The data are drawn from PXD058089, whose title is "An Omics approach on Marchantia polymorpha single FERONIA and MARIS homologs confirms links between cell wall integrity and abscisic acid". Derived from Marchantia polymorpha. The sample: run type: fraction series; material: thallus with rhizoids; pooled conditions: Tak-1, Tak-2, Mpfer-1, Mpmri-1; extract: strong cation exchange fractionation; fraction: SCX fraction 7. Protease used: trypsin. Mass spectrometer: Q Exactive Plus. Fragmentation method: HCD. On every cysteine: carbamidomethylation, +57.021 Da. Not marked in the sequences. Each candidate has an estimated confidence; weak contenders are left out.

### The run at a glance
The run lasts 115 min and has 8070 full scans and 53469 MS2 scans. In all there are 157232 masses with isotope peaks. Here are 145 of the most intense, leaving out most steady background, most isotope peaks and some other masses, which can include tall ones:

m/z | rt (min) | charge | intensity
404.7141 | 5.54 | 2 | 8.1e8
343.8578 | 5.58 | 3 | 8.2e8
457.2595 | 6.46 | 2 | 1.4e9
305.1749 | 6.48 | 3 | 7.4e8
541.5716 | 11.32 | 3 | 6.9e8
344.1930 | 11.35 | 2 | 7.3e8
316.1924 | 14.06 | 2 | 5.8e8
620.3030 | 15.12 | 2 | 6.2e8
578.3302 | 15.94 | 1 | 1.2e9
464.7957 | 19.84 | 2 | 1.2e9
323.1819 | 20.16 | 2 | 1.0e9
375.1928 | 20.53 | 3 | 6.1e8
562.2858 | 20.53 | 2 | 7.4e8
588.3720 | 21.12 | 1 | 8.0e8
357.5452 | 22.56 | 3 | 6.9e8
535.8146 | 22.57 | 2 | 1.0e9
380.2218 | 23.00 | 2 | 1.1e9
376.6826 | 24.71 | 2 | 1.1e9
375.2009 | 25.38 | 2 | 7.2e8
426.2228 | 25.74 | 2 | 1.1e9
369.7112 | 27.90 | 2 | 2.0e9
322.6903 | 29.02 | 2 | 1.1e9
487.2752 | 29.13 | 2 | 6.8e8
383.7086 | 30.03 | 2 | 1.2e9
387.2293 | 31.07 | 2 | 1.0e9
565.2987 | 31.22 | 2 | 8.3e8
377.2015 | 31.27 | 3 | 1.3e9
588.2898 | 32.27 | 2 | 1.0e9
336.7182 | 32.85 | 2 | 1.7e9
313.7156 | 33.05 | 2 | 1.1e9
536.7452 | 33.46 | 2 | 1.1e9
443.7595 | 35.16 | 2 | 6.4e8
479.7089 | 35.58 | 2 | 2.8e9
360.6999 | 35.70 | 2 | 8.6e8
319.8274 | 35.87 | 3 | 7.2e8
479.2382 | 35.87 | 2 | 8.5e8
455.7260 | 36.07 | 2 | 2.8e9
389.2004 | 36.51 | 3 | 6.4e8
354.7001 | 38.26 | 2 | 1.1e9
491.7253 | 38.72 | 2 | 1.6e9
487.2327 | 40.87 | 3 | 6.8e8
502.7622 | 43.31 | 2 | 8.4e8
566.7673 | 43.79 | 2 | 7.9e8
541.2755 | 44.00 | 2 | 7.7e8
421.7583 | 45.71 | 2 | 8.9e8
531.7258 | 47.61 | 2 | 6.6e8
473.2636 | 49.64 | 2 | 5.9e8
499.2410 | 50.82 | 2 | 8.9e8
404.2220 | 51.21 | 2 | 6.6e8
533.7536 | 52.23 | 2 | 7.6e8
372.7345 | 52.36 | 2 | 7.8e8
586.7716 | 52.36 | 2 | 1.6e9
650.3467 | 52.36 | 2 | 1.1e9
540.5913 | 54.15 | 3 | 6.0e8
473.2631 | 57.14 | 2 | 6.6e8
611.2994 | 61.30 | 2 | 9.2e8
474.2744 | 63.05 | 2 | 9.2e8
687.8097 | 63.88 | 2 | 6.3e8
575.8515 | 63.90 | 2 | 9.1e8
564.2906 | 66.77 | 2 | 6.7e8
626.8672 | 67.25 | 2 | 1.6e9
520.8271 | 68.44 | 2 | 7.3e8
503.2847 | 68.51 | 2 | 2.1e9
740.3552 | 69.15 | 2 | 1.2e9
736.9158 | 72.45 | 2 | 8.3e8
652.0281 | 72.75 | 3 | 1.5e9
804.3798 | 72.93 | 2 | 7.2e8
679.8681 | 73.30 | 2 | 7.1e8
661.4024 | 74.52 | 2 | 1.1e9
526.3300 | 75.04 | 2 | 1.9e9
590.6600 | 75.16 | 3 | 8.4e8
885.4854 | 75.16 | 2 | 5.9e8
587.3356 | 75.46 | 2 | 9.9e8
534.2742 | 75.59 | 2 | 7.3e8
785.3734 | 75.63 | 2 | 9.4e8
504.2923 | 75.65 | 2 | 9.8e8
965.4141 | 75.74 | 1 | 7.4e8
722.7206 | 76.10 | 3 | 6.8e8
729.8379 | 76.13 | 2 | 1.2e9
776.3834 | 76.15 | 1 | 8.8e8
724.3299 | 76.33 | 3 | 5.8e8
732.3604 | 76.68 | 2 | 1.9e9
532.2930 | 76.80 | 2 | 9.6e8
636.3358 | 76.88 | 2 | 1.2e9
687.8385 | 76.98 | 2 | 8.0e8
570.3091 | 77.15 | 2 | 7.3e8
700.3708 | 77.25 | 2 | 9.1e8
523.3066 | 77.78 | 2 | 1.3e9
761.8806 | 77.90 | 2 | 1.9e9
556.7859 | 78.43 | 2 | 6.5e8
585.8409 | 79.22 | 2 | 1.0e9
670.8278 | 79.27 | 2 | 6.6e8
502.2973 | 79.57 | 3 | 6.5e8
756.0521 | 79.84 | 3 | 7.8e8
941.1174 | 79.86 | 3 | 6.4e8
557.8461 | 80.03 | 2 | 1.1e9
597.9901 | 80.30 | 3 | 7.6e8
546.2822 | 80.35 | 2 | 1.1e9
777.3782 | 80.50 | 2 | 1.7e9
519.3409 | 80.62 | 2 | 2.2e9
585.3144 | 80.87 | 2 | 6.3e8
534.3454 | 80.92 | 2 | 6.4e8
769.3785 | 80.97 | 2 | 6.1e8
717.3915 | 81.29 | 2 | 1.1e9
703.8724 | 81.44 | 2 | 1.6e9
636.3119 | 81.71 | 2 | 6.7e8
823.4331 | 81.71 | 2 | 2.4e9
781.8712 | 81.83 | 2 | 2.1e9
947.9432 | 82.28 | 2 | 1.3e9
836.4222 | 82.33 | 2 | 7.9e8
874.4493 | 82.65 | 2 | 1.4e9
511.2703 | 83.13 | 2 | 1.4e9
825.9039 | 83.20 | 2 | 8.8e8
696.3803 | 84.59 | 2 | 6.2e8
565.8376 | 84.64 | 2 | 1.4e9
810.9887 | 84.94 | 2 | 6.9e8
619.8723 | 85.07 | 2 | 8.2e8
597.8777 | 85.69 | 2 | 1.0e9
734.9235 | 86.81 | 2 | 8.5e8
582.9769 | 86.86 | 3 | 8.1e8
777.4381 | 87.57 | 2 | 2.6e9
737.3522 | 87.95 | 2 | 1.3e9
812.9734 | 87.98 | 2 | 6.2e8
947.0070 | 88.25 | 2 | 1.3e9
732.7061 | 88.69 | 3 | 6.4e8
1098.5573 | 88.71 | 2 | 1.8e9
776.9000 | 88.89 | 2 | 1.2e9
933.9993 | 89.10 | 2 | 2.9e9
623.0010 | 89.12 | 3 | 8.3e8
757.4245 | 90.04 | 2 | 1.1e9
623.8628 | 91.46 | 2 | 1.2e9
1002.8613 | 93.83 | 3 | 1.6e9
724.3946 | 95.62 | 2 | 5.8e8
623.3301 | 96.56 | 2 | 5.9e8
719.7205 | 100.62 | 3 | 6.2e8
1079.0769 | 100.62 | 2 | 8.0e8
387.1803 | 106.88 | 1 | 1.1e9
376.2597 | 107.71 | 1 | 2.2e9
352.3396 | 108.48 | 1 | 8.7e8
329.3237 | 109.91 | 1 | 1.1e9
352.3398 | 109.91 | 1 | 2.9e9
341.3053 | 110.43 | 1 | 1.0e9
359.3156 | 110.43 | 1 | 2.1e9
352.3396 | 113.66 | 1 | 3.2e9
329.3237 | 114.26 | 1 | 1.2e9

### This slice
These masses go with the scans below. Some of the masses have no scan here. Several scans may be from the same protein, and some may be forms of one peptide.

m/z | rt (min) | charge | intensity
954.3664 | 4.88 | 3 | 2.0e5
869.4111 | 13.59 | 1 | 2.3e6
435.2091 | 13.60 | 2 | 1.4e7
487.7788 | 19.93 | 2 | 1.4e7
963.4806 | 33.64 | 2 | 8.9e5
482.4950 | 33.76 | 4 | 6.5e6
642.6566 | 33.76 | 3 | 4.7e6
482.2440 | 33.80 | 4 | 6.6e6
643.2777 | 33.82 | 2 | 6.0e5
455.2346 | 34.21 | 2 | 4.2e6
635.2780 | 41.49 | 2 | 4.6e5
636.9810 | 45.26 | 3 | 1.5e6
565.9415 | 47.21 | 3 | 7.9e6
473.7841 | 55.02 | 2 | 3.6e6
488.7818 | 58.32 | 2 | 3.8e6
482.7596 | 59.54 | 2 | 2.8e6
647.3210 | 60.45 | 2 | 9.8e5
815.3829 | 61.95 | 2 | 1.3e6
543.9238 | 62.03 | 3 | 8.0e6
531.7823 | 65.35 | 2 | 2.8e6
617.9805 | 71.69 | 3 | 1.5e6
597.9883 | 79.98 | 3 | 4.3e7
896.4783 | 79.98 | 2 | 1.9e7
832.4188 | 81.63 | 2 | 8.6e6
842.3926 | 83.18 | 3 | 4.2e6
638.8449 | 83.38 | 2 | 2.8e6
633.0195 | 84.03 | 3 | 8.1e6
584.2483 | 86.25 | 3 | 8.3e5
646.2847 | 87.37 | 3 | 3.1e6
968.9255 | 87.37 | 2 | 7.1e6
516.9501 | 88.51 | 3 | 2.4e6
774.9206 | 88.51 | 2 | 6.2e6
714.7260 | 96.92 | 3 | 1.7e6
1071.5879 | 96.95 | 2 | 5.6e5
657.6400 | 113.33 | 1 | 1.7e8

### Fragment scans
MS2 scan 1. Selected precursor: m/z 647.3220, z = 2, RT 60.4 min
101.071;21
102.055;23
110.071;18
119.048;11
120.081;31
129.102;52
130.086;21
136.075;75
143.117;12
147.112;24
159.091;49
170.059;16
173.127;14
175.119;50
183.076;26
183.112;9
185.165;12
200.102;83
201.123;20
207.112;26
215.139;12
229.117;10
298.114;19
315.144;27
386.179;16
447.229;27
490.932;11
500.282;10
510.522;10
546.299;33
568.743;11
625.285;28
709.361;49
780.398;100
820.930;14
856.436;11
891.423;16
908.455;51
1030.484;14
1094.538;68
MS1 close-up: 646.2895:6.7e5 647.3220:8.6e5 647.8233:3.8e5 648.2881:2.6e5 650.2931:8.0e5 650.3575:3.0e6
Interpreted peaks:
| m/z | ion |
|---|---|
| 175.119 | y1 |
| 447.229 | y4 |
| 546.299 | y5 |
| 709.361 | y6 |
| 780.398 | y7 |
| 908.455 | y8 |
| 1094.538 | y9 |
| 200.102 | b2 |
| 386.179 | b3 |
| 891.423 | y8-NH3 |
| 183.076 | b2-NH3 |
| 315.144 | internal QW |
| 101.071 | imm Q |
| 136.075 | imm Y |
| 159.091 | imm W |
Matches:
1. AQWQAYVSANR	99%

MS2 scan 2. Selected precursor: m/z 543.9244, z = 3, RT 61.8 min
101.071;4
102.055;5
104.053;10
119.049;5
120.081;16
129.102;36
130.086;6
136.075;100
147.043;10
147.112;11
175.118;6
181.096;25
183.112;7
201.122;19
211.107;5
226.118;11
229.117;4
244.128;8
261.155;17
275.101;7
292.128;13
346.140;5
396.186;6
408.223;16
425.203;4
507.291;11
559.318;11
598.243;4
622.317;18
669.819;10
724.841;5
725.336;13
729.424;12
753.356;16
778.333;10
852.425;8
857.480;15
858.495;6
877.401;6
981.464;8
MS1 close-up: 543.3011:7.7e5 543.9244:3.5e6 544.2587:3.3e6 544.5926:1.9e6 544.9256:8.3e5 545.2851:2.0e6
Interpreted peaks:
| m/z | ion |
|---|---|
| 147.112 | y1 |
| 261.155 | y2 |
| 408.223 | y3 |
| 507.291 | y4 |
| 622.317 | y5 |
| 753.356 | y6 |
| 852.425 | y7 |
| 981.464 | y8 |
| 669.819 | y11^2+ |
| 292.128 | b2 |
| 778.333 | b6 |
| 877.401 | b7 |
| 129.102 | y1-H2O |
| 130.086 | y1-NH3 |
| 244.128 | y2-NH3 |
| 724.841 | y12-H2O^2+ |
| 725.336 | y12-NH3^2+ |
| 275.101 | b2-NH3 |
| 201.122 | internal EV-CO |
| 211.107 | internal EV-H2O |
| 229.117 | internal EV |
| 346.140 | internal VMD |
| 101.071 | imm Q |
| 102.055 | imm E |
| 104.053 | imm M |
| 120.081 | imm F |
| 136.075 | imm Y |
Matches:
1. YQNDKEVMDVFNK	99%

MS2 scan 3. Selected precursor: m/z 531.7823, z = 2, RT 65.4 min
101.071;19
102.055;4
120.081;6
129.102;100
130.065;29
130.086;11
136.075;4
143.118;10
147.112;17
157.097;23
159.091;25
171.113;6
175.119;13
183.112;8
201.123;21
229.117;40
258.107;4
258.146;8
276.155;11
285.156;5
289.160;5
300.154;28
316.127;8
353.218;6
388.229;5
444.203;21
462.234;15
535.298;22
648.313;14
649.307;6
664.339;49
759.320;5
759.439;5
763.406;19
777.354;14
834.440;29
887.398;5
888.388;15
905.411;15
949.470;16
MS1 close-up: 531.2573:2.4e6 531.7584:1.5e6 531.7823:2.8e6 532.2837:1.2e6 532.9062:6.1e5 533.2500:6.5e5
Interpreted peaks:
| m/z | ion |
|---|---|
| 175.119 | y1 |
| 289.160 | y2 |
| 388.229 | y3 |
| 535.298 | y4 |
| 664.339 | y5 |
| 763.406 | y6 |
| 834.440 | y7 |
| 949.470 | y8 |
| 229.117 | b2 |
| 300.154 | b3 |
| 201.123 | a2 |
| 102.055 | imm E |
| 120.081 | imm F |
Matches:
1. LDAVEFVNR	99%

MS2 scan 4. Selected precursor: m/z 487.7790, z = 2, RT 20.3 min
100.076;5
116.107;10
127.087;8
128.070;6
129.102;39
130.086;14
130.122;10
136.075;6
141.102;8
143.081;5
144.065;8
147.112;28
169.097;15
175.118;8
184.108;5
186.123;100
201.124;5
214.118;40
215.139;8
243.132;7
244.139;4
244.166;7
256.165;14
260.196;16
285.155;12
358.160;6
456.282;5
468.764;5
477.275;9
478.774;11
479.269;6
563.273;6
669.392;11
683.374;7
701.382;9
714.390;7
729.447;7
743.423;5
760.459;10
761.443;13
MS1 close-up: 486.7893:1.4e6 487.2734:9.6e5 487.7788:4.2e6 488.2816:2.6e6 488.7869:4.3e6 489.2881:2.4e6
Interpreted peaks: no ion series assigned
Matches: unknown

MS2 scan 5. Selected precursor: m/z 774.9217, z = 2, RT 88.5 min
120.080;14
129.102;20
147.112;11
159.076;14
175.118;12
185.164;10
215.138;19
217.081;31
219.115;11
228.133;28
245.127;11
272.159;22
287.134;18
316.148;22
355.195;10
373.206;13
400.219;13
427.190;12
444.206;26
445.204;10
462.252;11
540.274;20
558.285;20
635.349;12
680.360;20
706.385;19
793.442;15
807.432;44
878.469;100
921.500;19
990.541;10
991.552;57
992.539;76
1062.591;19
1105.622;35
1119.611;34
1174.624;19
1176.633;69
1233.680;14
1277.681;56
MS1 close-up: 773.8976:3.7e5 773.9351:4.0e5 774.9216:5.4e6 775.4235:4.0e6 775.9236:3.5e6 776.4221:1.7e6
Interpreted peaks:
| m/z | ion |
|---|---|
| 175.118 | y1 |
| 635.349 | y5 |
| 706.385 | y6 |
| 807.432 | y7 |
| 878.469 | y8 |
| 991.552 | y9 |
| 1062.591 | y10 |
| 1119.611 | y11 |
| 1176.633 | y12 |
| 1277.681 | y13 |
| 159.076 | b2 |
| 272.159 | b3 |
| 373.206 | b4 |
| 558.285 | b7 |
| 355.195 | b4-H2O |
| 540.274 | b7-H2O |
| 215.138 | internal IT |
| 287.134 | internal TGGA |
| 120.080 | imm F |
Matches:
1. SAITGGAIATAAEFLR	99%

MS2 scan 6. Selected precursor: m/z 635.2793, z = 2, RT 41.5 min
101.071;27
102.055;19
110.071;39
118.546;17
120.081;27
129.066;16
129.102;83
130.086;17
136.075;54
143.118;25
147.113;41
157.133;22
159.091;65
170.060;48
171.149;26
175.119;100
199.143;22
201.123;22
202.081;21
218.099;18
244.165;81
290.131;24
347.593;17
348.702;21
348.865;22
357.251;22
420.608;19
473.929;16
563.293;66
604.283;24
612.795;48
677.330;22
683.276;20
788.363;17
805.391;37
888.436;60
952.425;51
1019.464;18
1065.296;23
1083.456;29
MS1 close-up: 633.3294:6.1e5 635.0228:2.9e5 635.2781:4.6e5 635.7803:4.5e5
Interpreted peaks:
| m/z | ion |
|---|---|
| 175.119 | y1 |
| 563.293 | y4 |
| 677.330 | y5 |
| 805.391 | y6 |
| 952.425 | y7 |
| 1083.456 | y8 |
| 788.363 | y6-NH3 |
| 1019.464 | y8-CH4SO |
| 290.131 | a2 |
| 101.071 | imm Q |
| 136.075 | imm Y |
| 159.091 | imm W |
Matches:
1. WMM[Oxidation]QNPQYR	99%

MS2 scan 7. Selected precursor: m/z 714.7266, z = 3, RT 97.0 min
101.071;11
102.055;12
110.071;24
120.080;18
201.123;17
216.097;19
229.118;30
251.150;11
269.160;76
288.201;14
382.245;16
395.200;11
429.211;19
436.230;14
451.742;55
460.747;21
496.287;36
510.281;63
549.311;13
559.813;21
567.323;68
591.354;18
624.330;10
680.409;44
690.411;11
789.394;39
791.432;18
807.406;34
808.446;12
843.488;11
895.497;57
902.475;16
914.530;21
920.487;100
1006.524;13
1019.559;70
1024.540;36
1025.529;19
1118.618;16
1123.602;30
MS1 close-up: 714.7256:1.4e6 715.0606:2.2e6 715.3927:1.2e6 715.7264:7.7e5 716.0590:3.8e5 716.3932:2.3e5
Interpreted peaks:
| m/z | ion |
|---|---|
| 269.160 | y2 |
| 382.245 | y3 |
| 496.287 | y4 |
| 567.323 | y5 |
| 680.409 | y6 |
| 895.497 | y8 |
| 1024.540 | y9 |
| 1123.602 | y10 |
| 429.211 | b4 |
| 807.406 | b8 |
| 920.487 | b9 |
| 1019.559 | b10 |
| 1118.618 | b11 |
| 251.150 | y2-H2O |
| 791.432 | y7-NH3 |
| 1006.524 | y9-H2O |
| 789.394 | b8-H2O |
| 902.475 | b9-H2O |
| 201.123 | internal VT |
| 216.097 | internal SQ |
| 229.118 | internal VE |
| 436.230 | internal ANLH |
| 101.071 | imm Q |
| 102.055 | imm E |
| 110.071 | imm H |
Matches:
1. MPVTPPPSLVVESQLANLHI	99%

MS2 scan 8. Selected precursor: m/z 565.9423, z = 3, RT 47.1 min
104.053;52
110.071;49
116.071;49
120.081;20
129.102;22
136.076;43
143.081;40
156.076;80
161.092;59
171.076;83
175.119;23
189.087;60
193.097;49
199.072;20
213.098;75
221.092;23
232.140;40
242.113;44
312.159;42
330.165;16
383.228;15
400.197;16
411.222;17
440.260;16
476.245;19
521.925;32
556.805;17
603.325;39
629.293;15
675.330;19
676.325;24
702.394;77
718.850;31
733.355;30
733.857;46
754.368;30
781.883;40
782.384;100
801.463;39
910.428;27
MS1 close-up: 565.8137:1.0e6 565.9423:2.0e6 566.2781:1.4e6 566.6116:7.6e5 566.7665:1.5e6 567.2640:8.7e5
Interpreted peaks:
| m/z | ion |
|---|---|
| 156.076 | y1 |
| 213.098 | y2 |
| 675.330 | y13^2+ |
| 718.850 | y14^2+ |
| 754.368 | y15^2+ |
| 189.087 | b2 |
| 171.076 | b2-H2O |
| 242.113 | b3-H2O |
| 733.355 | b15-H2O^2+ |
| 733.857 | b15-NH3^2+ |
| 161.092 | a2 |
| 104.053 | imm M |
| 110.071 | imm H |
Matches:
1. STASGGTAQEHMIIVGH	90%

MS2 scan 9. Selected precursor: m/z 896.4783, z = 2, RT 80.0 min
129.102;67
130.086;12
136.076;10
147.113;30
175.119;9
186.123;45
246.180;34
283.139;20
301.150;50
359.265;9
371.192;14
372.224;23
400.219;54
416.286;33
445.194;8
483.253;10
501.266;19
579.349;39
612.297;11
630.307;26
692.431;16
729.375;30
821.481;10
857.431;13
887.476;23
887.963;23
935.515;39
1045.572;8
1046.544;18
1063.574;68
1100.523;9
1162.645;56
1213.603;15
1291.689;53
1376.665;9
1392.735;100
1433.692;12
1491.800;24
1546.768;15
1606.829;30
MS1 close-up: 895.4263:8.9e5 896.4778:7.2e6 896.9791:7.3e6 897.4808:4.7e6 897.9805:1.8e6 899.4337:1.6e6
Interpreted peaks:
| m/z | ion |
|---|---|
| 147.113 | y1 |
| 246.180 | y2 |
| 359.265 | y3 |
| 416.286 | y4 |
| 579.349 | y5 |
| 692.431 | y6 |
| 821.481 | y7 |
| 935.515 | y8 |
| 1063.574 | y9 |
| 1162.645 | y10 |
| 1291.689 | y11 |
| 1392.735 | y12 |
| 1491.800 | y13 |
| 1606.829 | y14 |
| 186.123 | b2 |
| 301.150 | b3 |
| 400.219 | b4 |
| 501.266 | b5 |
| 630.307 | b6 |
| 729.375 | b7 |
| 857.431 | b8 |
| 1100.523 | b10 |
| 1213.603 | b11 |
| 1376.665 | b12 |
| 1433.692 | b13 |
| 1546.768 | b14 |
| 129.102 | y1-H2O |
| 130.086 | y1-NH3 |
| 1045.572 | y9-H2O |
| 1046.544 | y9-NH3 |
| 283.139 | b3-H2O |
| 483.253 | b5-H2O |
| 612.297 | b6-H2O |
| 372.224 | a4 |
| 887.476 | p-H2O^2+ |
| 887.963 | p-NH3^2+ |
| 445.194 | internal DVTE |
| 136.076 | imm Y |
Matches:
1. GKDVTEVQNEIYGLVK	99%

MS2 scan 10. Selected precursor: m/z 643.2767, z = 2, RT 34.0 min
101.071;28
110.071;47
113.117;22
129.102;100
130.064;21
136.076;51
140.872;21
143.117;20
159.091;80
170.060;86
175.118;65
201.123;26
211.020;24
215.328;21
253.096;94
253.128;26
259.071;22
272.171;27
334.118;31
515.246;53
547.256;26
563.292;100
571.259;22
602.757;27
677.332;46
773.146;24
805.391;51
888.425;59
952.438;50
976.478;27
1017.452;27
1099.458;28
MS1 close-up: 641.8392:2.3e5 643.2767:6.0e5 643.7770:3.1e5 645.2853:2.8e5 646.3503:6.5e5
Compared with scan 6, the neutral mass is about 15.99 Da heavier. Shared peaks include scan 6's y1, y4, y5, y6 and y7. Moved by the same mass: that scan's y8 to 1099.458.
Interpreted peaks:
| m/z | ion |
|---|---|
| 175.118 | y1 |
| 563.292 | y4 |
| 677.332 | y5 |
| 805.391 | y6 |
| 952.438 | y7 |
| 1099.458 | y8 |
| 334.118 | b2 |
| 888.425 | y7-CH4SO |
| 101.071 | imm Q |
| 136.076 | imm Y |
| 159.091 | imm W |
Matches:
1. WM[Oxidation]M[Oxidation]QNPQYR	99%

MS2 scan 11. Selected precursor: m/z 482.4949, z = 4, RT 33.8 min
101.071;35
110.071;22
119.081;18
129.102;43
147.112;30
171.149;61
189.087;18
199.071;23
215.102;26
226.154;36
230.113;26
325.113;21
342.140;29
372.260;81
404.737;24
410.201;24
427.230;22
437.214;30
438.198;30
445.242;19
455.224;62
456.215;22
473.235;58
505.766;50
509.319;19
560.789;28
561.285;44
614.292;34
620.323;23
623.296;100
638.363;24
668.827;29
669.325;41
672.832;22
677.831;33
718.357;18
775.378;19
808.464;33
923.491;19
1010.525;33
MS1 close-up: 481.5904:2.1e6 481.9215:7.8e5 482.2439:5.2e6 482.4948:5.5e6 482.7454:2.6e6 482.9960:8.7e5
Interpreted peaks:
| m/z | ion |
|---|---|
| 147.112 | y1 |
| 372.260 | y3 |
| 509.319 | y4 |
| 638.363 | y5 |
| 808.464 | y7 |
| 404.737 | y7^2+ |
| 923.491 | y8 |
| 1010.525 | y9 |
| 505.766 | y9^2+ |
| 620.323 | y11^2+ |
| 677.831 | y12^2+ |
| 473.235 | b5 |
| 129.102 | y1-H2O |
| 560.789 | y10-H2O^2+ |
| 561.285 | y10-NH3^2+ |
| 668.827 | y12-H2O^2+ |
| 718.357 | y13-H2O^2+ |
| 342.140 | b4-H2O |
| 455.224 | b5-H2O |
| 669.325 | b7-H2O |
| 101.071 | a1 |
| 445.242 | a5 |
| 215.102 | internal VD |
| 226.154 | internal PK |
| 230.113 | internal TQ |
| 437.214 | internal GIEH |
| 110.071 | imm H |
Matches:
1. QGSSIVDTQSDGIEHPKK picked at isotope +1	99%

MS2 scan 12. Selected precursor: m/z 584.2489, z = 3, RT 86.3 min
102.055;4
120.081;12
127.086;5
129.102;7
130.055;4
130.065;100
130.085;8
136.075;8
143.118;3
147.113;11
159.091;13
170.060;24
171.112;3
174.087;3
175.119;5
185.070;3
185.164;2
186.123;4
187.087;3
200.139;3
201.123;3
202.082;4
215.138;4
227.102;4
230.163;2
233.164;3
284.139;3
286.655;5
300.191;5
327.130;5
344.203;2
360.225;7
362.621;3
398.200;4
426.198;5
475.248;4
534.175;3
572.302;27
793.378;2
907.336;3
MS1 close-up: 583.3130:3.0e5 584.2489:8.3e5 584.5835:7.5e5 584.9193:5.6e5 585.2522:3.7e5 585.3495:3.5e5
Interpreted peaks: no ion series assigned
Matches: unidentified

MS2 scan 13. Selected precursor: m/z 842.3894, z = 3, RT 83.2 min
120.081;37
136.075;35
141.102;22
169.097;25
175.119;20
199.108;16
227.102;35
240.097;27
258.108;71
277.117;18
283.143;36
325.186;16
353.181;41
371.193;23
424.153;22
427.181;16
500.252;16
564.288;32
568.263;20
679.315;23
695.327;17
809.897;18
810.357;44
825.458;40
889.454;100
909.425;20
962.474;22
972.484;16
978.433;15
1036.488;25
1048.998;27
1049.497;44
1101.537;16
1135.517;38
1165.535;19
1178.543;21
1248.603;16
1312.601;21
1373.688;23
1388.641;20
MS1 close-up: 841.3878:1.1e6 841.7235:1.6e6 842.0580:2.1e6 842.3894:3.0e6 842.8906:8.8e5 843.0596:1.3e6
Interpreted peaks:
| m/z | ion |
|---|---|
| 175.119 | y1 |
| 564.288 | y6 |
| 679.315 | y7 |
| 810.357 | y8 |
| 909.425 | y9 |
| 1135.517 | y11 |
| 568.263 | y11^2+ |
| 1048.998 | y19^2+ |
| 169.097 | b2 |
| 427.181 | b4 |
| 1388.641 | b12 |
| 141.102 | a2 |
| 120.081 | imm F |
| 1049.497 | y19^2+ 13C |
Matches:
1. APEEPTRPFFTDPEVMDGGFGAR picked at isotope +2	90%

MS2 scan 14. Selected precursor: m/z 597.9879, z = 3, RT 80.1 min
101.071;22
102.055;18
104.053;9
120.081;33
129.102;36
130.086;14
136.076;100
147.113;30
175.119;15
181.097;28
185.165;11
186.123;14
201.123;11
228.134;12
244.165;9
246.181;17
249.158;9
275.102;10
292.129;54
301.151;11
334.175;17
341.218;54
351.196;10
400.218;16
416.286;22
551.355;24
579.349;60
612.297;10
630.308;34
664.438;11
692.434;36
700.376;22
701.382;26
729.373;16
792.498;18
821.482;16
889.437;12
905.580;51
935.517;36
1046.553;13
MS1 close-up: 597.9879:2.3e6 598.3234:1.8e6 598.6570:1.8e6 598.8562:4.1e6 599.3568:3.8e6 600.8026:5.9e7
Same neutral mass as scan 9, at another charge and at about the same time. The peaks in common include that scan's b7, y1, y2, y4, y5, y6, y7 and y8.
Interpreted peaks:
| m/z | ion |
|---|---|
| 147.113 | y1 |
| 246.181 | y2 |
| 416.286 | y4 |
| 579.349 | y5 |
| 692.434 | y6 |
| 821.482 | y7 |
| 935.517 | y8 |
| 186.123 | b2 |
| 301.151 | b3 |
| 400.218 | b4 |
| 630.308 | b6 |
| 729.373 | b7 |
| 129.102 | y1-H2O |
| 130.086 | y1-NH3 |
| 1046.553 | y9-NH3 |
| 612.297 | b6-H2O |
| 701.382 | a7 |
| 201.123 | internal VT |
| 228.134 | internal VQ |
| 334.175 | internal IYG |
| 101.071 | imm Q |
| 102.055 | imm E |
| 136.076 | imm Y |
Matches:
1. GKDVTEVQNEIYGLVK	99%
Probably mixed in: YQIQIPLPPK, charge 2, m/z 598.86; its peaks: y2 244.165, b2 292.129, y3 341.218, y5 551.355, y6 664.438, y7 792.498, y8 905.580

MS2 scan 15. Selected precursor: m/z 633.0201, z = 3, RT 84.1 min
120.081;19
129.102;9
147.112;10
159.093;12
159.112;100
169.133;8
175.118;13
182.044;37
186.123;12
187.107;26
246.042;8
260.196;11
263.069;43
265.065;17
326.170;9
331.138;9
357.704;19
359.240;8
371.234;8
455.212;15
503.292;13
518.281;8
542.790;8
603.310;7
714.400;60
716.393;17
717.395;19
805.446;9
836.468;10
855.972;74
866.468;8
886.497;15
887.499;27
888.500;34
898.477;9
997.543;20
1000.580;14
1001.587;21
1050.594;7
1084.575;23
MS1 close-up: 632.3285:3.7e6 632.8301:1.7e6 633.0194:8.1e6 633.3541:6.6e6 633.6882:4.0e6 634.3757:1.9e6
Interpreted peaks:
| m/z | ion |
|---|---|
| 147.112 | y1 |
| 260.196 | y2 |
| 518.281 | y4 |
| 714.400 | y6 |
| 357.704 | y6^2+ |
| 805.446 | y14^2+ |
| 855.972 | y15^2+ |
| 187.107 | b2 |
| 866.468 | b8 |
| 1084.575 | b10 |
| 542.790 | b10^2+ |
| 129.102 | y1-H2O |
| 159.112 | a2 |
| 326.170 | internal PVE |
| 455.212 | internal PVEE |
| 120.081 | imm F |
Matches:
1. SVTLRPPDFAVPVEELK	99%

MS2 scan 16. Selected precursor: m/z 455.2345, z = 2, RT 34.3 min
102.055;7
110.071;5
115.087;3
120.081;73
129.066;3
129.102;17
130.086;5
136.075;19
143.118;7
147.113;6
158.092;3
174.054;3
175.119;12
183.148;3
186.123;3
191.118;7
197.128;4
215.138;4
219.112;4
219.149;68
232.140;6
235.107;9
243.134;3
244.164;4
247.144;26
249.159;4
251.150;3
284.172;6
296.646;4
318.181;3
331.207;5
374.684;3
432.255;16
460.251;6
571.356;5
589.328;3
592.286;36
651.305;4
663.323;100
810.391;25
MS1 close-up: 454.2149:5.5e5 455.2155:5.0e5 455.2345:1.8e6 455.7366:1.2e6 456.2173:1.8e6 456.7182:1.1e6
Interpreted peaks:
| m/z | ion |
|---|---|
| 175.119 | y1 |
| 232.140 | y2 |
| 331.207 | y3 |
| 432.255 | y4 |
| 592.286 | y5 |
| 296.646 | y5^2+ |
| 663.323 | y6 |
| 810.391 | y7 |
| 247.144 | b2 |
| 318.181 | b3 |
| 158.092 | y1-NH3 |
| 219.149 | a2 |
| 191.118 | internal FA-CO |
| 219.112 | internal FA |
| 120.081 | imm F |
Matches:
1. VFACTVGR	99%

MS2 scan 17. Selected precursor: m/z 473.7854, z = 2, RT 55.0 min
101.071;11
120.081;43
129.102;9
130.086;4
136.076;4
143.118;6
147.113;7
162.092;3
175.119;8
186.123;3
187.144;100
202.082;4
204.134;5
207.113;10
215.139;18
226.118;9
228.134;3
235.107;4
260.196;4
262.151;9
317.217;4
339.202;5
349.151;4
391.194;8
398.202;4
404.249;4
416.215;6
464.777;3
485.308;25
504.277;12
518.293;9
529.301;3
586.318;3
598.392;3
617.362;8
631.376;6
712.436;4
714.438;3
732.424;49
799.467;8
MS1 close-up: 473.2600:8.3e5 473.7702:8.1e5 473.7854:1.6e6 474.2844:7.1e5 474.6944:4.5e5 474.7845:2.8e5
Interpreted peaks:
| m/z | ion |
|---|---|
| 147.113 | y1 |
| 204.134 | y2 |
| 317.217 | y3 |
| 404.249 | y4 |
| 518.293 | y5 |
| 631.376 | y6 |
| 732.424 | y7 |
| 215.139 | b2 |
| 129.102 | y1-H2O |
| 130.086 | y1-NH3 |
| 186.123 | y2-H2O |
| 187.144 | a2 |
| 464.777 | p-H2O^2+ |
| 202.082 | internal NS |
| 228.134 | internal LN |
Matches:
1. TITLNSLGK	90%
Probably mixed in: KTDALGSQLLESR, charge 3, m/z 473.26; its peaks: y1 175.119, y2 262.151, y3 391.194, b4 416.215, y4 504.277, b5 529.301, b6 586.318, y5 617.362

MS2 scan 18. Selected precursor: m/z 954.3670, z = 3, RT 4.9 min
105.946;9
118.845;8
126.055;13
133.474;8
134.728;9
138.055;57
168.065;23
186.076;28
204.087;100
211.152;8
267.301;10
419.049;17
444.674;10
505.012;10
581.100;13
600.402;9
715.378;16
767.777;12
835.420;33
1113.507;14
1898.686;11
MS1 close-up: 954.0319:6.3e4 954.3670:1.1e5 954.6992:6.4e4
Interpreted peaks: no ion series assigned
Matches: no confident match

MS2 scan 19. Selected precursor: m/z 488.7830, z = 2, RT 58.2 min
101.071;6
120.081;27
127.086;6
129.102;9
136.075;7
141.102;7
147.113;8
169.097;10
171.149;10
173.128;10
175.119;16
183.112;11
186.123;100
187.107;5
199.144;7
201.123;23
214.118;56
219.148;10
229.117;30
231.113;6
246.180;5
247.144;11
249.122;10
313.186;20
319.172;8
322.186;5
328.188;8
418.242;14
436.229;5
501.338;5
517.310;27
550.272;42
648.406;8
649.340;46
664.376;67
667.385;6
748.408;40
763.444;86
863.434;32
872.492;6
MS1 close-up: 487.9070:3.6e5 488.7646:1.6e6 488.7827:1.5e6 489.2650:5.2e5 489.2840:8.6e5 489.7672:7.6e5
Interpreted peaks:
| m/z | ion |
|---|---|
| 175.119 | y1 |
| 319.172 | y3 |
| 418.242 | y4 |
| 517.310 | y5 |
| 664.376 | y6 |
| 763.444 | y7 |
| 214.118 | b2 |
| 313.186 | b3 |
| 186.123 | a2 |
| 169.097 | internal VS-H2O |
| 171.149 | internal VV-CO |
| 187.107 | internal VS |
| 199.144 | internal VV |
| 219.148 | internal VF-CO |
| 247.144 | internal VF |
| 120.081 | imm F |
Matches:
1. NVVFVVSGR	99%
Probably mixed in: LDVVNNFR, charge 2, m/z 488.77; its peaks: b2 229.117, y2 322.186, b3 328.188, y3 436.229, y4 550.272, y5 649.340, y6 748.408, y7 863.434

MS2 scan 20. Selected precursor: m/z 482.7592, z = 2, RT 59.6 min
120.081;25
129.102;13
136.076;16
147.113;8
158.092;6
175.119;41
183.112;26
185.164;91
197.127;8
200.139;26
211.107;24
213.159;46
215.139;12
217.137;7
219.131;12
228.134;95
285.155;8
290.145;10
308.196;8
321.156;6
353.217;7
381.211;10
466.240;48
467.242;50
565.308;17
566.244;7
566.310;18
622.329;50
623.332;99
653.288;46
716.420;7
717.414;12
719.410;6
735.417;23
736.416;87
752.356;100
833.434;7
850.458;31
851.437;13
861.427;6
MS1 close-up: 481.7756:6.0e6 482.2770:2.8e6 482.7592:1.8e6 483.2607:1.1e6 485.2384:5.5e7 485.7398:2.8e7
Interpreted peaks:
| m/z | ion |
|---|---|
| 175.119 | y1 |
| 290.145 | y2 |
| 653.288 | y5 |
| 752.356 | y6 |
| 213.159 | b2 |
| 158.092 | y1-NH3 |
| 185.164 | a2 |
| 120.081 | imm F |
Matches:
1. LVVSFEDR	99%

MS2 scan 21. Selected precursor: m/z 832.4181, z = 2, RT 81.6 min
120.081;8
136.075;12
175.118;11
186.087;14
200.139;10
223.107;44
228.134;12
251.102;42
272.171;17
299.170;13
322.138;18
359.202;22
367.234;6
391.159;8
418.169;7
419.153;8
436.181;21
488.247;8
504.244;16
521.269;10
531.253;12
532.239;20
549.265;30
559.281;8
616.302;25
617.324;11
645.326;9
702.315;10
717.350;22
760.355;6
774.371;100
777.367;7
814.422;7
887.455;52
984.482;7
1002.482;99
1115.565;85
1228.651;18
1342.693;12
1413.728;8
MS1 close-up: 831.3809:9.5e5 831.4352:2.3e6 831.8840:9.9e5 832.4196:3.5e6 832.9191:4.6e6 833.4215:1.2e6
Interpreted peaks:
| m/z | ion |
|---|---|
| 175.118 | y1 |
| 272.171 | y2 |
| 359.202 | y3 |
| 488.247 | y4 |
| 559.281 | y5 |
| 616.302 | y6 |
| 717.350 | y7 |
| 774.371 | y8 |
| 887.455 | y9 |
| 1002.482 | y10 |
| 1115.565 | y11 |
| 1228.651 | y12 |
| 1342.693 | y13 |
| 1413.728 | y14 |
| 251.102 | b2 |
| 322.138 | b3 |
| 436.181 | b4 |
| 549.265 | b5 |
| 418.169 | b4-H2O |
| 419.153 | b4-NH3 |
| 531.253 | b5-H2O |
| 532.239 | b5-NH3 |
| 645.326 | b6-NH3 |
| 760.355 | b7-NH3 |
| 223.107 | a2 |
| 521.269 | a5 |
| 186.087 | internal AN |
| 200.139 | internal NL-CO |
| 228.134 | internal NL |
| 299.170 | internal ANL |
| 136.075 | imm Y |
Matches:
1. SYANLLDLGTGAESPR	99%

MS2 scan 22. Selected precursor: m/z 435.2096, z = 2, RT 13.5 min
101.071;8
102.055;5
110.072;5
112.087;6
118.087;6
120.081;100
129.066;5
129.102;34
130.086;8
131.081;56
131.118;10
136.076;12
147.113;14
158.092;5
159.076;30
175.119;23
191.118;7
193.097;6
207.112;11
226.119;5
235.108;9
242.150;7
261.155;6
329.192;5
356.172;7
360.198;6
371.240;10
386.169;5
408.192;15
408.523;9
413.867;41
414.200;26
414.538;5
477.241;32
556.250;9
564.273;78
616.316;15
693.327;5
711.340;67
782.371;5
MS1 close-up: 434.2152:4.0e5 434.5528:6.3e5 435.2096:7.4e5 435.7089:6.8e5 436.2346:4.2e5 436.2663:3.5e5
Interpreted peaks:
| m/z | ion |
|---|---|
| 175.119 | y1 |
| 477.241 | y4 |
| 564.273 | y5 |
| 711.340 | y6 |
| 356.172 | y6^2+ |
| 782.371 | y7 |
| 159.076 | b2 |
| 158.092 | y1-NH3 |
| 693.327 | y6-H2O |
| 131.081 | a2 |
| 207.112 | internal FS-CO |
| 235.108 | internal FS |
| 112.087 | imm R-NH3 |
| 120.081 | imm F |
Matches:
1. SAFSSNTR	99%

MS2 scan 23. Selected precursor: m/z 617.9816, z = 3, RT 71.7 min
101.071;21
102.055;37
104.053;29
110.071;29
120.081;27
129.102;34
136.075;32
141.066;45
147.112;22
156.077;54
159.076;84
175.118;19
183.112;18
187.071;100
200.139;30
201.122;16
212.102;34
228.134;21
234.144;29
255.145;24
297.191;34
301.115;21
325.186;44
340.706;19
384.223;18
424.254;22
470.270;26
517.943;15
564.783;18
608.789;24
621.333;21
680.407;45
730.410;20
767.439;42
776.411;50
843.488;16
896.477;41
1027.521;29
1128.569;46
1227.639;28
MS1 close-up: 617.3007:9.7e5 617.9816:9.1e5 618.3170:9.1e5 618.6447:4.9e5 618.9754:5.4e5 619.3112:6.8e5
Interpreted peaks:
| m/z | ion |
|---|---|
| 147.112 | y1 |
| 234.144 | y2 |
| 470.270 | y4 |
| 680.407 | y6 |
| 340.706 | y6^2+ |
| 767.439 | y7 |
| 384.223 | y7^2+ |
| 896.477 | y8 |
| 1027.521 | y9 |
| 1128.569 | y10 |
| 564.783 | y10^2+ |
| 1227.639 | y11 |
| 776.411 | y15^2+ |
| 517.943 | y15^3+ |
| 187.071 | b2 |
| 301.115 | b3 |
| 129.102 | y1-H2O |
| 159.076 | a2 |
| 183.112 | internal VT-H2O |
| 201.122 | internal VT |
| 212.102 | internal NP |
| 228.134 | internal GGI |
| 325.186 | internal PGGI |
| 424.254 | internal PGGIV |
| 102.055 | imm E |
| 104.053 | imm M |
| 110.071 | imm H |
Matches:
1. GENPGGIVTMESPIHVSK	99%

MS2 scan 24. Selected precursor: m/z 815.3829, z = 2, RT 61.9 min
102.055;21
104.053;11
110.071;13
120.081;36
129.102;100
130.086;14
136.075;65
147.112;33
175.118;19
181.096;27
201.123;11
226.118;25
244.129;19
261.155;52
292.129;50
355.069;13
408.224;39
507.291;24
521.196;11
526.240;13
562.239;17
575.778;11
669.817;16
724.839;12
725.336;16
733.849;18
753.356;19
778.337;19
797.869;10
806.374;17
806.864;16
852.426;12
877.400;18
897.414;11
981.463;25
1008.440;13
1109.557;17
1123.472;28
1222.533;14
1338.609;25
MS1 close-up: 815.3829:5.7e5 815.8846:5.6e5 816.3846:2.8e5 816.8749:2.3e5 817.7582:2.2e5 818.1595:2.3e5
The same neutral mass as scan 2, at another charge and at about the same time. The peaks in common include scan 2's y1, y2, y3, y4, y6, y7, y8 and y11^2+.
Interpreted peaks:
| m/z | ion |
|---|---|
| 147.112 | y1 |
| 261.155 | y2 |
| 408.224 | y3 |
| 507.291 | y4 |
| 753.356 | y6 |
| 852.426 | y7 |
| 981.463 | y8 |
| 1109.557 | y9 |
| 669.817 | y11^2+ |
| 733.849 | y12^2+ |
| 292.129 | b2 |
| 521.196 | b4 |
| 778.337 | b6 |
| 877.400 | b7 |
| 1008.440 | b8 |
| 1123.472 | b9 |
| 562.239 | b9^2+ |
| 1222.533 | b10 |
| 129.102 | y1-H2O |
| 130.086 | y1-NH3 |
| 244.129 | y2-NH3 |
| 724.839 | y12-H2O^2+ |
| 725.336 | y12-NH3^2+ |
| 806.374 | p-H2O^2+ |
| 806.864 | p-NH3^2+ |
| 102.055 | imm E |
| 104.053 | imm M |
| 120.081 | imm F |
| 136.075 | imm Y |
Matches:
1. YQNDKEVMDVFNK	99%

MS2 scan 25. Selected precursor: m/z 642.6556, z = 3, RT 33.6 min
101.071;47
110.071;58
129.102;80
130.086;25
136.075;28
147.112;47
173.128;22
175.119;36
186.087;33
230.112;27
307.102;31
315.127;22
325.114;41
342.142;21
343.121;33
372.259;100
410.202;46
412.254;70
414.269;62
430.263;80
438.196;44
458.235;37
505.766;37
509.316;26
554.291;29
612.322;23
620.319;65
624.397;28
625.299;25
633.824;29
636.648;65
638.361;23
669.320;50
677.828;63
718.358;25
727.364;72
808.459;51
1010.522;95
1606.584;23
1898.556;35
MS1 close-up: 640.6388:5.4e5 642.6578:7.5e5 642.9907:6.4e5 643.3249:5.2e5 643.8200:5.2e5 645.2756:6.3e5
Interpreted peaks:
| m/z | ion |
|---|---|
| 147.112 | y1 |
| 372.259 | y3 |
| 509.316 | y4 |
| 638.361 | y5 |
| 808.459 | y7 |
| 1010.522 | y9 |
| 505.766 | y9^2+ |
| 620.319 | y11^2+ |
| 677.828 | y12^2+ |
| 727.364 | y13^2+ |
| 186.087 | b2 |
| 129.102 | y1-H2O |
| 130.086 | y1-NH3 |
| 718.358 | y13-H2O^2+ |
| 342.142 | b4-H2O |
| 343.121 | b4-NH3 |
| 554.291 | b6-H2O |
| 669.320 | b7-H2O |
| 101.071 | a1 |
| 636.648 | p-H2O^3+ |
| 230.112 | internal TQ |
| 110.071 | imm H |
Matches:
1. QGSSIVDTQSDGIEHPKK	99%

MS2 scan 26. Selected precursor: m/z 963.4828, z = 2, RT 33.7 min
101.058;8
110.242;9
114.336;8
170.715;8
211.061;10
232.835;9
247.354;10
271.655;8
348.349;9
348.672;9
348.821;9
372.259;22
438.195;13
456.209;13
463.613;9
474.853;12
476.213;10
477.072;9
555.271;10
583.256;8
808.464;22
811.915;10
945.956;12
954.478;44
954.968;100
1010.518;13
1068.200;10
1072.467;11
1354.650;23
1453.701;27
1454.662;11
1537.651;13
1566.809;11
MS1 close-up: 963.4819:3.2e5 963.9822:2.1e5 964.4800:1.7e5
The same neutral mass as scan 25, in a different charge state and at about the same time. Shared peaks include that scan's y3, y7 and y9.
Interpreted peaks:
| m/z | ion |
|---|---|
| 372.259 | y3 |
| 808.464 | y7 |
| 1010.518 | y9 |
| 1354.650 | y12 |
| 1566.809 | y14 |
| 456.209 | b5-NH3 |
| 555.271 | b6-NH3 |
| 1537.651 | b15-NH3 |
| 954.478 | p-H2O^2+ |
| 954.968 | p-NH3^2+ |
Matches:
1. QGSSIVDTQSDGIEHPKK	90%

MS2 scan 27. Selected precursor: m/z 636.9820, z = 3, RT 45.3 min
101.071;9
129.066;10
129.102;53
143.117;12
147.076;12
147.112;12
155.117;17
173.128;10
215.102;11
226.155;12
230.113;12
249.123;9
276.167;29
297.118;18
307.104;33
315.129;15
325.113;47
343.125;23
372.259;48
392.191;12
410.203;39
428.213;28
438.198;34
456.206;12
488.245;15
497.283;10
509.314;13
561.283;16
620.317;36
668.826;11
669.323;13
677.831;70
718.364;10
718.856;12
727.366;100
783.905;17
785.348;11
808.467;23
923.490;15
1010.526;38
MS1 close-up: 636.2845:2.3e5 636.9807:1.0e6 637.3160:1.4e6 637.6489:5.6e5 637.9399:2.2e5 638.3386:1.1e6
Compared with scan 25, the neutral mass is about 17.02 Da lighter. Shared peaks include scan 25's y1, y3, y4, y7, y9, y11^2+, y12^2+ and y13^2+.
Interpreted peaks:
| m/z | ion |
|---|---|
| 147.112 | y1 |
| 372.259 | y3 |
| 509.314 | y4 |
| 808.467 | y7 |
| 923.490 | y8 |
| 1010.526 | y9 |
| 620.317 | y11^2+ |
| 677.831 | y12^2+ |
| 727.366 | y13^2+ |
| 783.905 | y14^2+ |
| 343.125 | b4 |
| 456.206 | b5 |
| 129.102 | y1-H2O |
| 561.283 | y10-NH3^2+ |
| 668.826 | y12-H2O^2+ |
| 669.323 | y12-NH3^2+ |
| 718.364 | y13-H2O^2+ |
| 718.856 | y13-NH3^2+ |
| 325.113 | b4-H2O |
| 438.198 | b5-H2O |
| 315.129 | a4 |
| 428.213 | a5 |
| 215.102 | internal VD |
| 226.155 | internal PK |
| 230.113 | internal TQ |
| 101.071 | imm Q |
Matches:
1. [Gln->pyro-Glu]-QGSSIVDTQSDGIEHPKK	99%

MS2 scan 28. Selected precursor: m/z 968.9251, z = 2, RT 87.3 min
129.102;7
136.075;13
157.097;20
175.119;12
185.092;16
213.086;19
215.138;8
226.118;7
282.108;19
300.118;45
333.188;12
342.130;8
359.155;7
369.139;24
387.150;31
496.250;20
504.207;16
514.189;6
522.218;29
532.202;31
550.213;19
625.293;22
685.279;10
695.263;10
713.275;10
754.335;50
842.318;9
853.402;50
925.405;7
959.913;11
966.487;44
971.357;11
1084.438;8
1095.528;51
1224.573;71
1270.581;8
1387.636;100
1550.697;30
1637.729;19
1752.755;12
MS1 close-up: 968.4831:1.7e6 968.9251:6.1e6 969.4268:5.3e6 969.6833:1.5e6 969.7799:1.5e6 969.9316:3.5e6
Interpreted peaks:
| m/z | ion |
|---|---|
| 175.119 | y1 |
| 333.188 | y3 |
| 496.250 | y4 |
| 625.293 | y5 |
| 754.335 | y6 |
| 853.402 | y7 |
| 966.487 | y8 |
| 1095.528 | y9 |
| 1224.573 | y10 |
| 1387.636 | y11 |
| 1550.697 | y12 |
| 1637.729 | y13 |
| 1752.755 | y14 |
| 925.405 | y15^2+ |
| 185.092 | b2 |
| 300.118 | b3 |
| 387.150 | b4 |
| 550.213 | b5 |
| 713.275 | b6 |
| 842.318 | b7 |
| 971.357 | b8 |
| 1084.438 | b9 |
| 282.108 | b3-H2O |
| 369.139 | b4-H2O |
| 532.202 | b5-H2O |
| 695.263 | b6-H2O |
| 157.097 | a2 |
| 359.155 | a4 |
| 522.218 | a5 |
| 685.279 | a6 |
| 959.913 | p-H2O^2+ |
| 213.086 | internal PD |
| 136.075 | imm Y |
Matches:
1. SPDSYYEELVEEYSAR	99%

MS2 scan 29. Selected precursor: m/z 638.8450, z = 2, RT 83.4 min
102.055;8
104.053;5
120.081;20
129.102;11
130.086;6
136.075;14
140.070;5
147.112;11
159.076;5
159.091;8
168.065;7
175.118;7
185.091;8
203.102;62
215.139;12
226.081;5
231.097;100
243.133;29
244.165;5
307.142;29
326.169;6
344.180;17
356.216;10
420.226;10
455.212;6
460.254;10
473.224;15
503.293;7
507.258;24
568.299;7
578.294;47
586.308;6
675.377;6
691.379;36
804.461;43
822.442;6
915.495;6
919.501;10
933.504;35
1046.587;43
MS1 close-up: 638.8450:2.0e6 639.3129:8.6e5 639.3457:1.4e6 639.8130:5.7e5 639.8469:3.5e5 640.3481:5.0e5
Interpreted peaks:
| m/z | ion |
|---|---|
| 147.112 | y1 |
| 307.142 | y2 |
| 420.226 | y3 |
| 507.258 | y4 |
| 578.294 | y5 |
| 691.379 | y6 |
| 804.461 | y7 |
| 933.504 | y8 |
| 1046.587 | y9 |
| 231.097 | b2 |
| 344.180 | b3 |
| 473.224 | b4 |
| 586.308 | b5 |
| 129.102 | y1-H2O |
| 130.086 | y1-NH3 |
| 915.495 | y8-H2O |
| 326.169 | b3-H2O |
| 455.212 | b4-H2O |
| 568.299 | b5-H2O |
| 203.102 | a2 |
| 159.076 | internal AS |
| 215.139 | internal EL-CO |
| 243.133 | internal EL |
| 356.216 | internal LEL |
| 102.055 | imm E |
Matches:
1. TELELIASLCK	99%

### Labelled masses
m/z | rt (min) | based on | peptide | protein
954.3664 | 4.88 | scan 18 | unknown | -
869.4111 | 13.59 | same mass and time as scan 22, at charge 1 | SAFSSNTR | Aminotransferase class I/classII large domain-containing protein (A0A176WRZ8)
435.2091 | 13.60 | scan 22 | SAFSSNTR | Aminotransferase class I/classII large domain-containing protein (A0A176WRZ8)
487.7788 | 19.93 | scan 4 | unknown | -
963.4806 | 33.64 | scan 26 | QGSSIVDTQSDGIEHPKK | alpha,alpha-trehalose-phosphate synthase (UDP-forming) (A0A176WKJ3)
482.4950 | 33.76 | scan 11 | QGSSIVDTQSDGIEHPKK picked at isotope +1 | alpha,alpha-trehalose-phosphate synthase (UDP-forming) (A0A176WKJ3)
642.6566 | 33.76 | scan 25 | QGSSIVDTQSDGIEHPKK | alpha,alpha-trehalose-phosphate synthase (UDP-forming) (A0A176WKJ3)
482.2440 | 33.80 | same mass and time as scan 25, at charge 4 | QGSSIVDTQSDGIEHPKK | alpha,alpha-trehalose-phosphate synthase (UDP-forming) (A0A176WKJ3)
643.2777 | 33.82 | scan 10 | WM[Oxidation]M[Oxidation]QNPQYR | Protein TIC 40, chloroplastic (A0AAF6AW14)
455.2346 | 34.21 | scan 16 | VFACTVGR | alpha,alpha-trehalose-phosphate synthase (UDP-forming) (A0A176WKJ3)
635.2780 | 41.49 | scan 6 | WMM[Oxidation]QNPQYR | Protein TIC 40, chloroplastic (A0AAF6AW14)
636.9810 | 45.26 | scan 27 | [Gln->pyro-Glu]-QGSSIVDTQSDGIEHPKK | alpha,alpha-trehalose-phosphate synthase (UDP-forming) (A0A176WKJ3)
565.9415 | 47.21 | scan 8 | STASGGTAQEHMIIVGH | alpha,alpha-trehalose-phosphate synthase (UDP-forming) (A0A176WKJ3)
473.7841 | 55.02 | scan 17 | TITLNSLGK | Aminotransferase class I/classII large domain-containing protein (A0A176WRZ8)
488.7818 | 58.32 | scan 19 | NVVFVVSGR | alpha,alpha-trehalose-phosphate synthase (UDP-forming) (A0A176WKJ3)
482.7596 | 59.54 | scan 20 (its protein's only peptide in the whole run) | LVVSFEDR | Coenzyme Q-binding protein COQ10 START domain-containing protein (A0A176VPF6) (rests on one peptide)
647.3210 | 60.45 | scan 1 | AQWQAYVSANR | alpha,alpha-trehalose-phosphate synthase (UDP-forming) (A0A176WKJ3)
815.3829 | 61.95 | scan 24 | YQNDKEVMDVFNK | Protein TIC 40, chloroplastic (A0AAF6AW14)
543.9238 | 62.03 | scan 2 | YQNDKEVMDVFNK | Protein TIC 40, chloroplastic (A0AAF6AW14)
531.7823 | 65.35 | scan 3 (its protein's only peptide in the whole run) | LDAVEFVNR | FHA domain-containing protein (A0A176VR41) (rests on one peptide)
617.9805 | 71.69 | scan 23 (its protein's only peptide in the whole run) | GENPGGIVTMESPIHVSK | KOW domain-containing protein (A0A2R6WR84) (rests on one peptide)
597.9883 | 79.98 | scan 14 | GKDVTEVQNEIYGLVK | alpha,alpha-trehalose-phosphate synthase (UDP-forming) (A0A176WKJ3)
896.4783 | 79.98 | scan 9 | GKDVTEVQNEIYGLVK | alpha,alpha-trehalose-phosphate synthase (UDP-forming) (A0A176WKJ3)
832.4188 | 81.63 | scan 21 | SYANLLDLGTGAESPR | alpha,alpha-trehalose-phosphate synthase (UDP-forming) (A0A176WKJ3)
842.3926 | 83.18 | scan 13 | APEEPTRPFFTDPEVMDGGFGAR picked at isotope +2 | Protein TIC 40, chloroplastic (A0AAF6AW14)
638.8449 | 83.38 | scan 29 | TELELIASLCK | Aminotransferase class I/classII large domain-containing protein (A0A176WRZ8)
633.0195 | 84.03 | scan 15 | SVTLRPPDFAVPVEELK | Aminotransferase class I/classII large domain-containing protein (A0A176WRZ8)
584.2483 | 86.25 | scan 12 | unknown | -
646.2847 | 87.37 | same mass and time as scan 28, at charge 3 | SPDSYYEELVEEYSAR | Aminotransferase class I/classII large domain-containing protein (A0A176WRZ8)
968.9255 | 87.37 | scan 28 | SPDSYYEELVEEYSAR | Aminotransferase class I/classII large domain-containing protein (A0A176WRZ8)
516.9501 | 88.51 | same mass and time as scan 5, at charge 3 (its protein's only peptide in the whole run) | SAITGGAIATAAEFLR | Uncharacterized protein (A0A176WQ93) (rests on one peptide)
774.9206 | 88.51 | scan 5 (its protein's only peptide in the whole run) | SAITGGAIATAAEFLR | Uncharacterized protein (A0A176WQ93) (rests on one peptide)
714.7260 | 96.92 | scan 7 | MPVTPPPSLVVESQLANLHI | alpha,alpha-trehalose-phosphate synthase (UDP-forming) (A0A176WKJ3)
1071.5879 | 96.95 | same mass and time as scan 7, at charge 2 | MPVTPPPSLVVESQLANLHI | alpha,alpha-trehalose-phosphate synthase (UDP-forming) (A0A176WKJ3)
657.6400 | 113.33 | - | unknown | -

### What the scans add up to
- Scans 1, 7, 8, 9, 11, 14, 16, 19, 21, 25, 26 and 27: 8 peptides of alpha,alpha-trehalose-phosphate synthase (UDP-forming) (AXG93_2852s1030, A0A176WKJ3). These scans cover residues 5-20, 46-62, 171-181, 379-394, 451-468, 624-632, 803-810 and 867-886 of its 886 residues.
- Scans 2, 6, 10, 13 and 24: 3 peptides of Protein TIC 40, chloroplastic (Mp_3g00830, A0AAF6AW14). These scans cover residues 265-287, 343-351 and 435-447 of its 460 residues.
- Scans 15, 17, 22, 28 and 29: 5 peptides of Aminotransferase class I/classII large domain-containing protein (AXG93_3253s1180, A0A176WRZ8). These scans cover residues 228-252, 270-280, 314-322 and 369-384 of its 482 residues.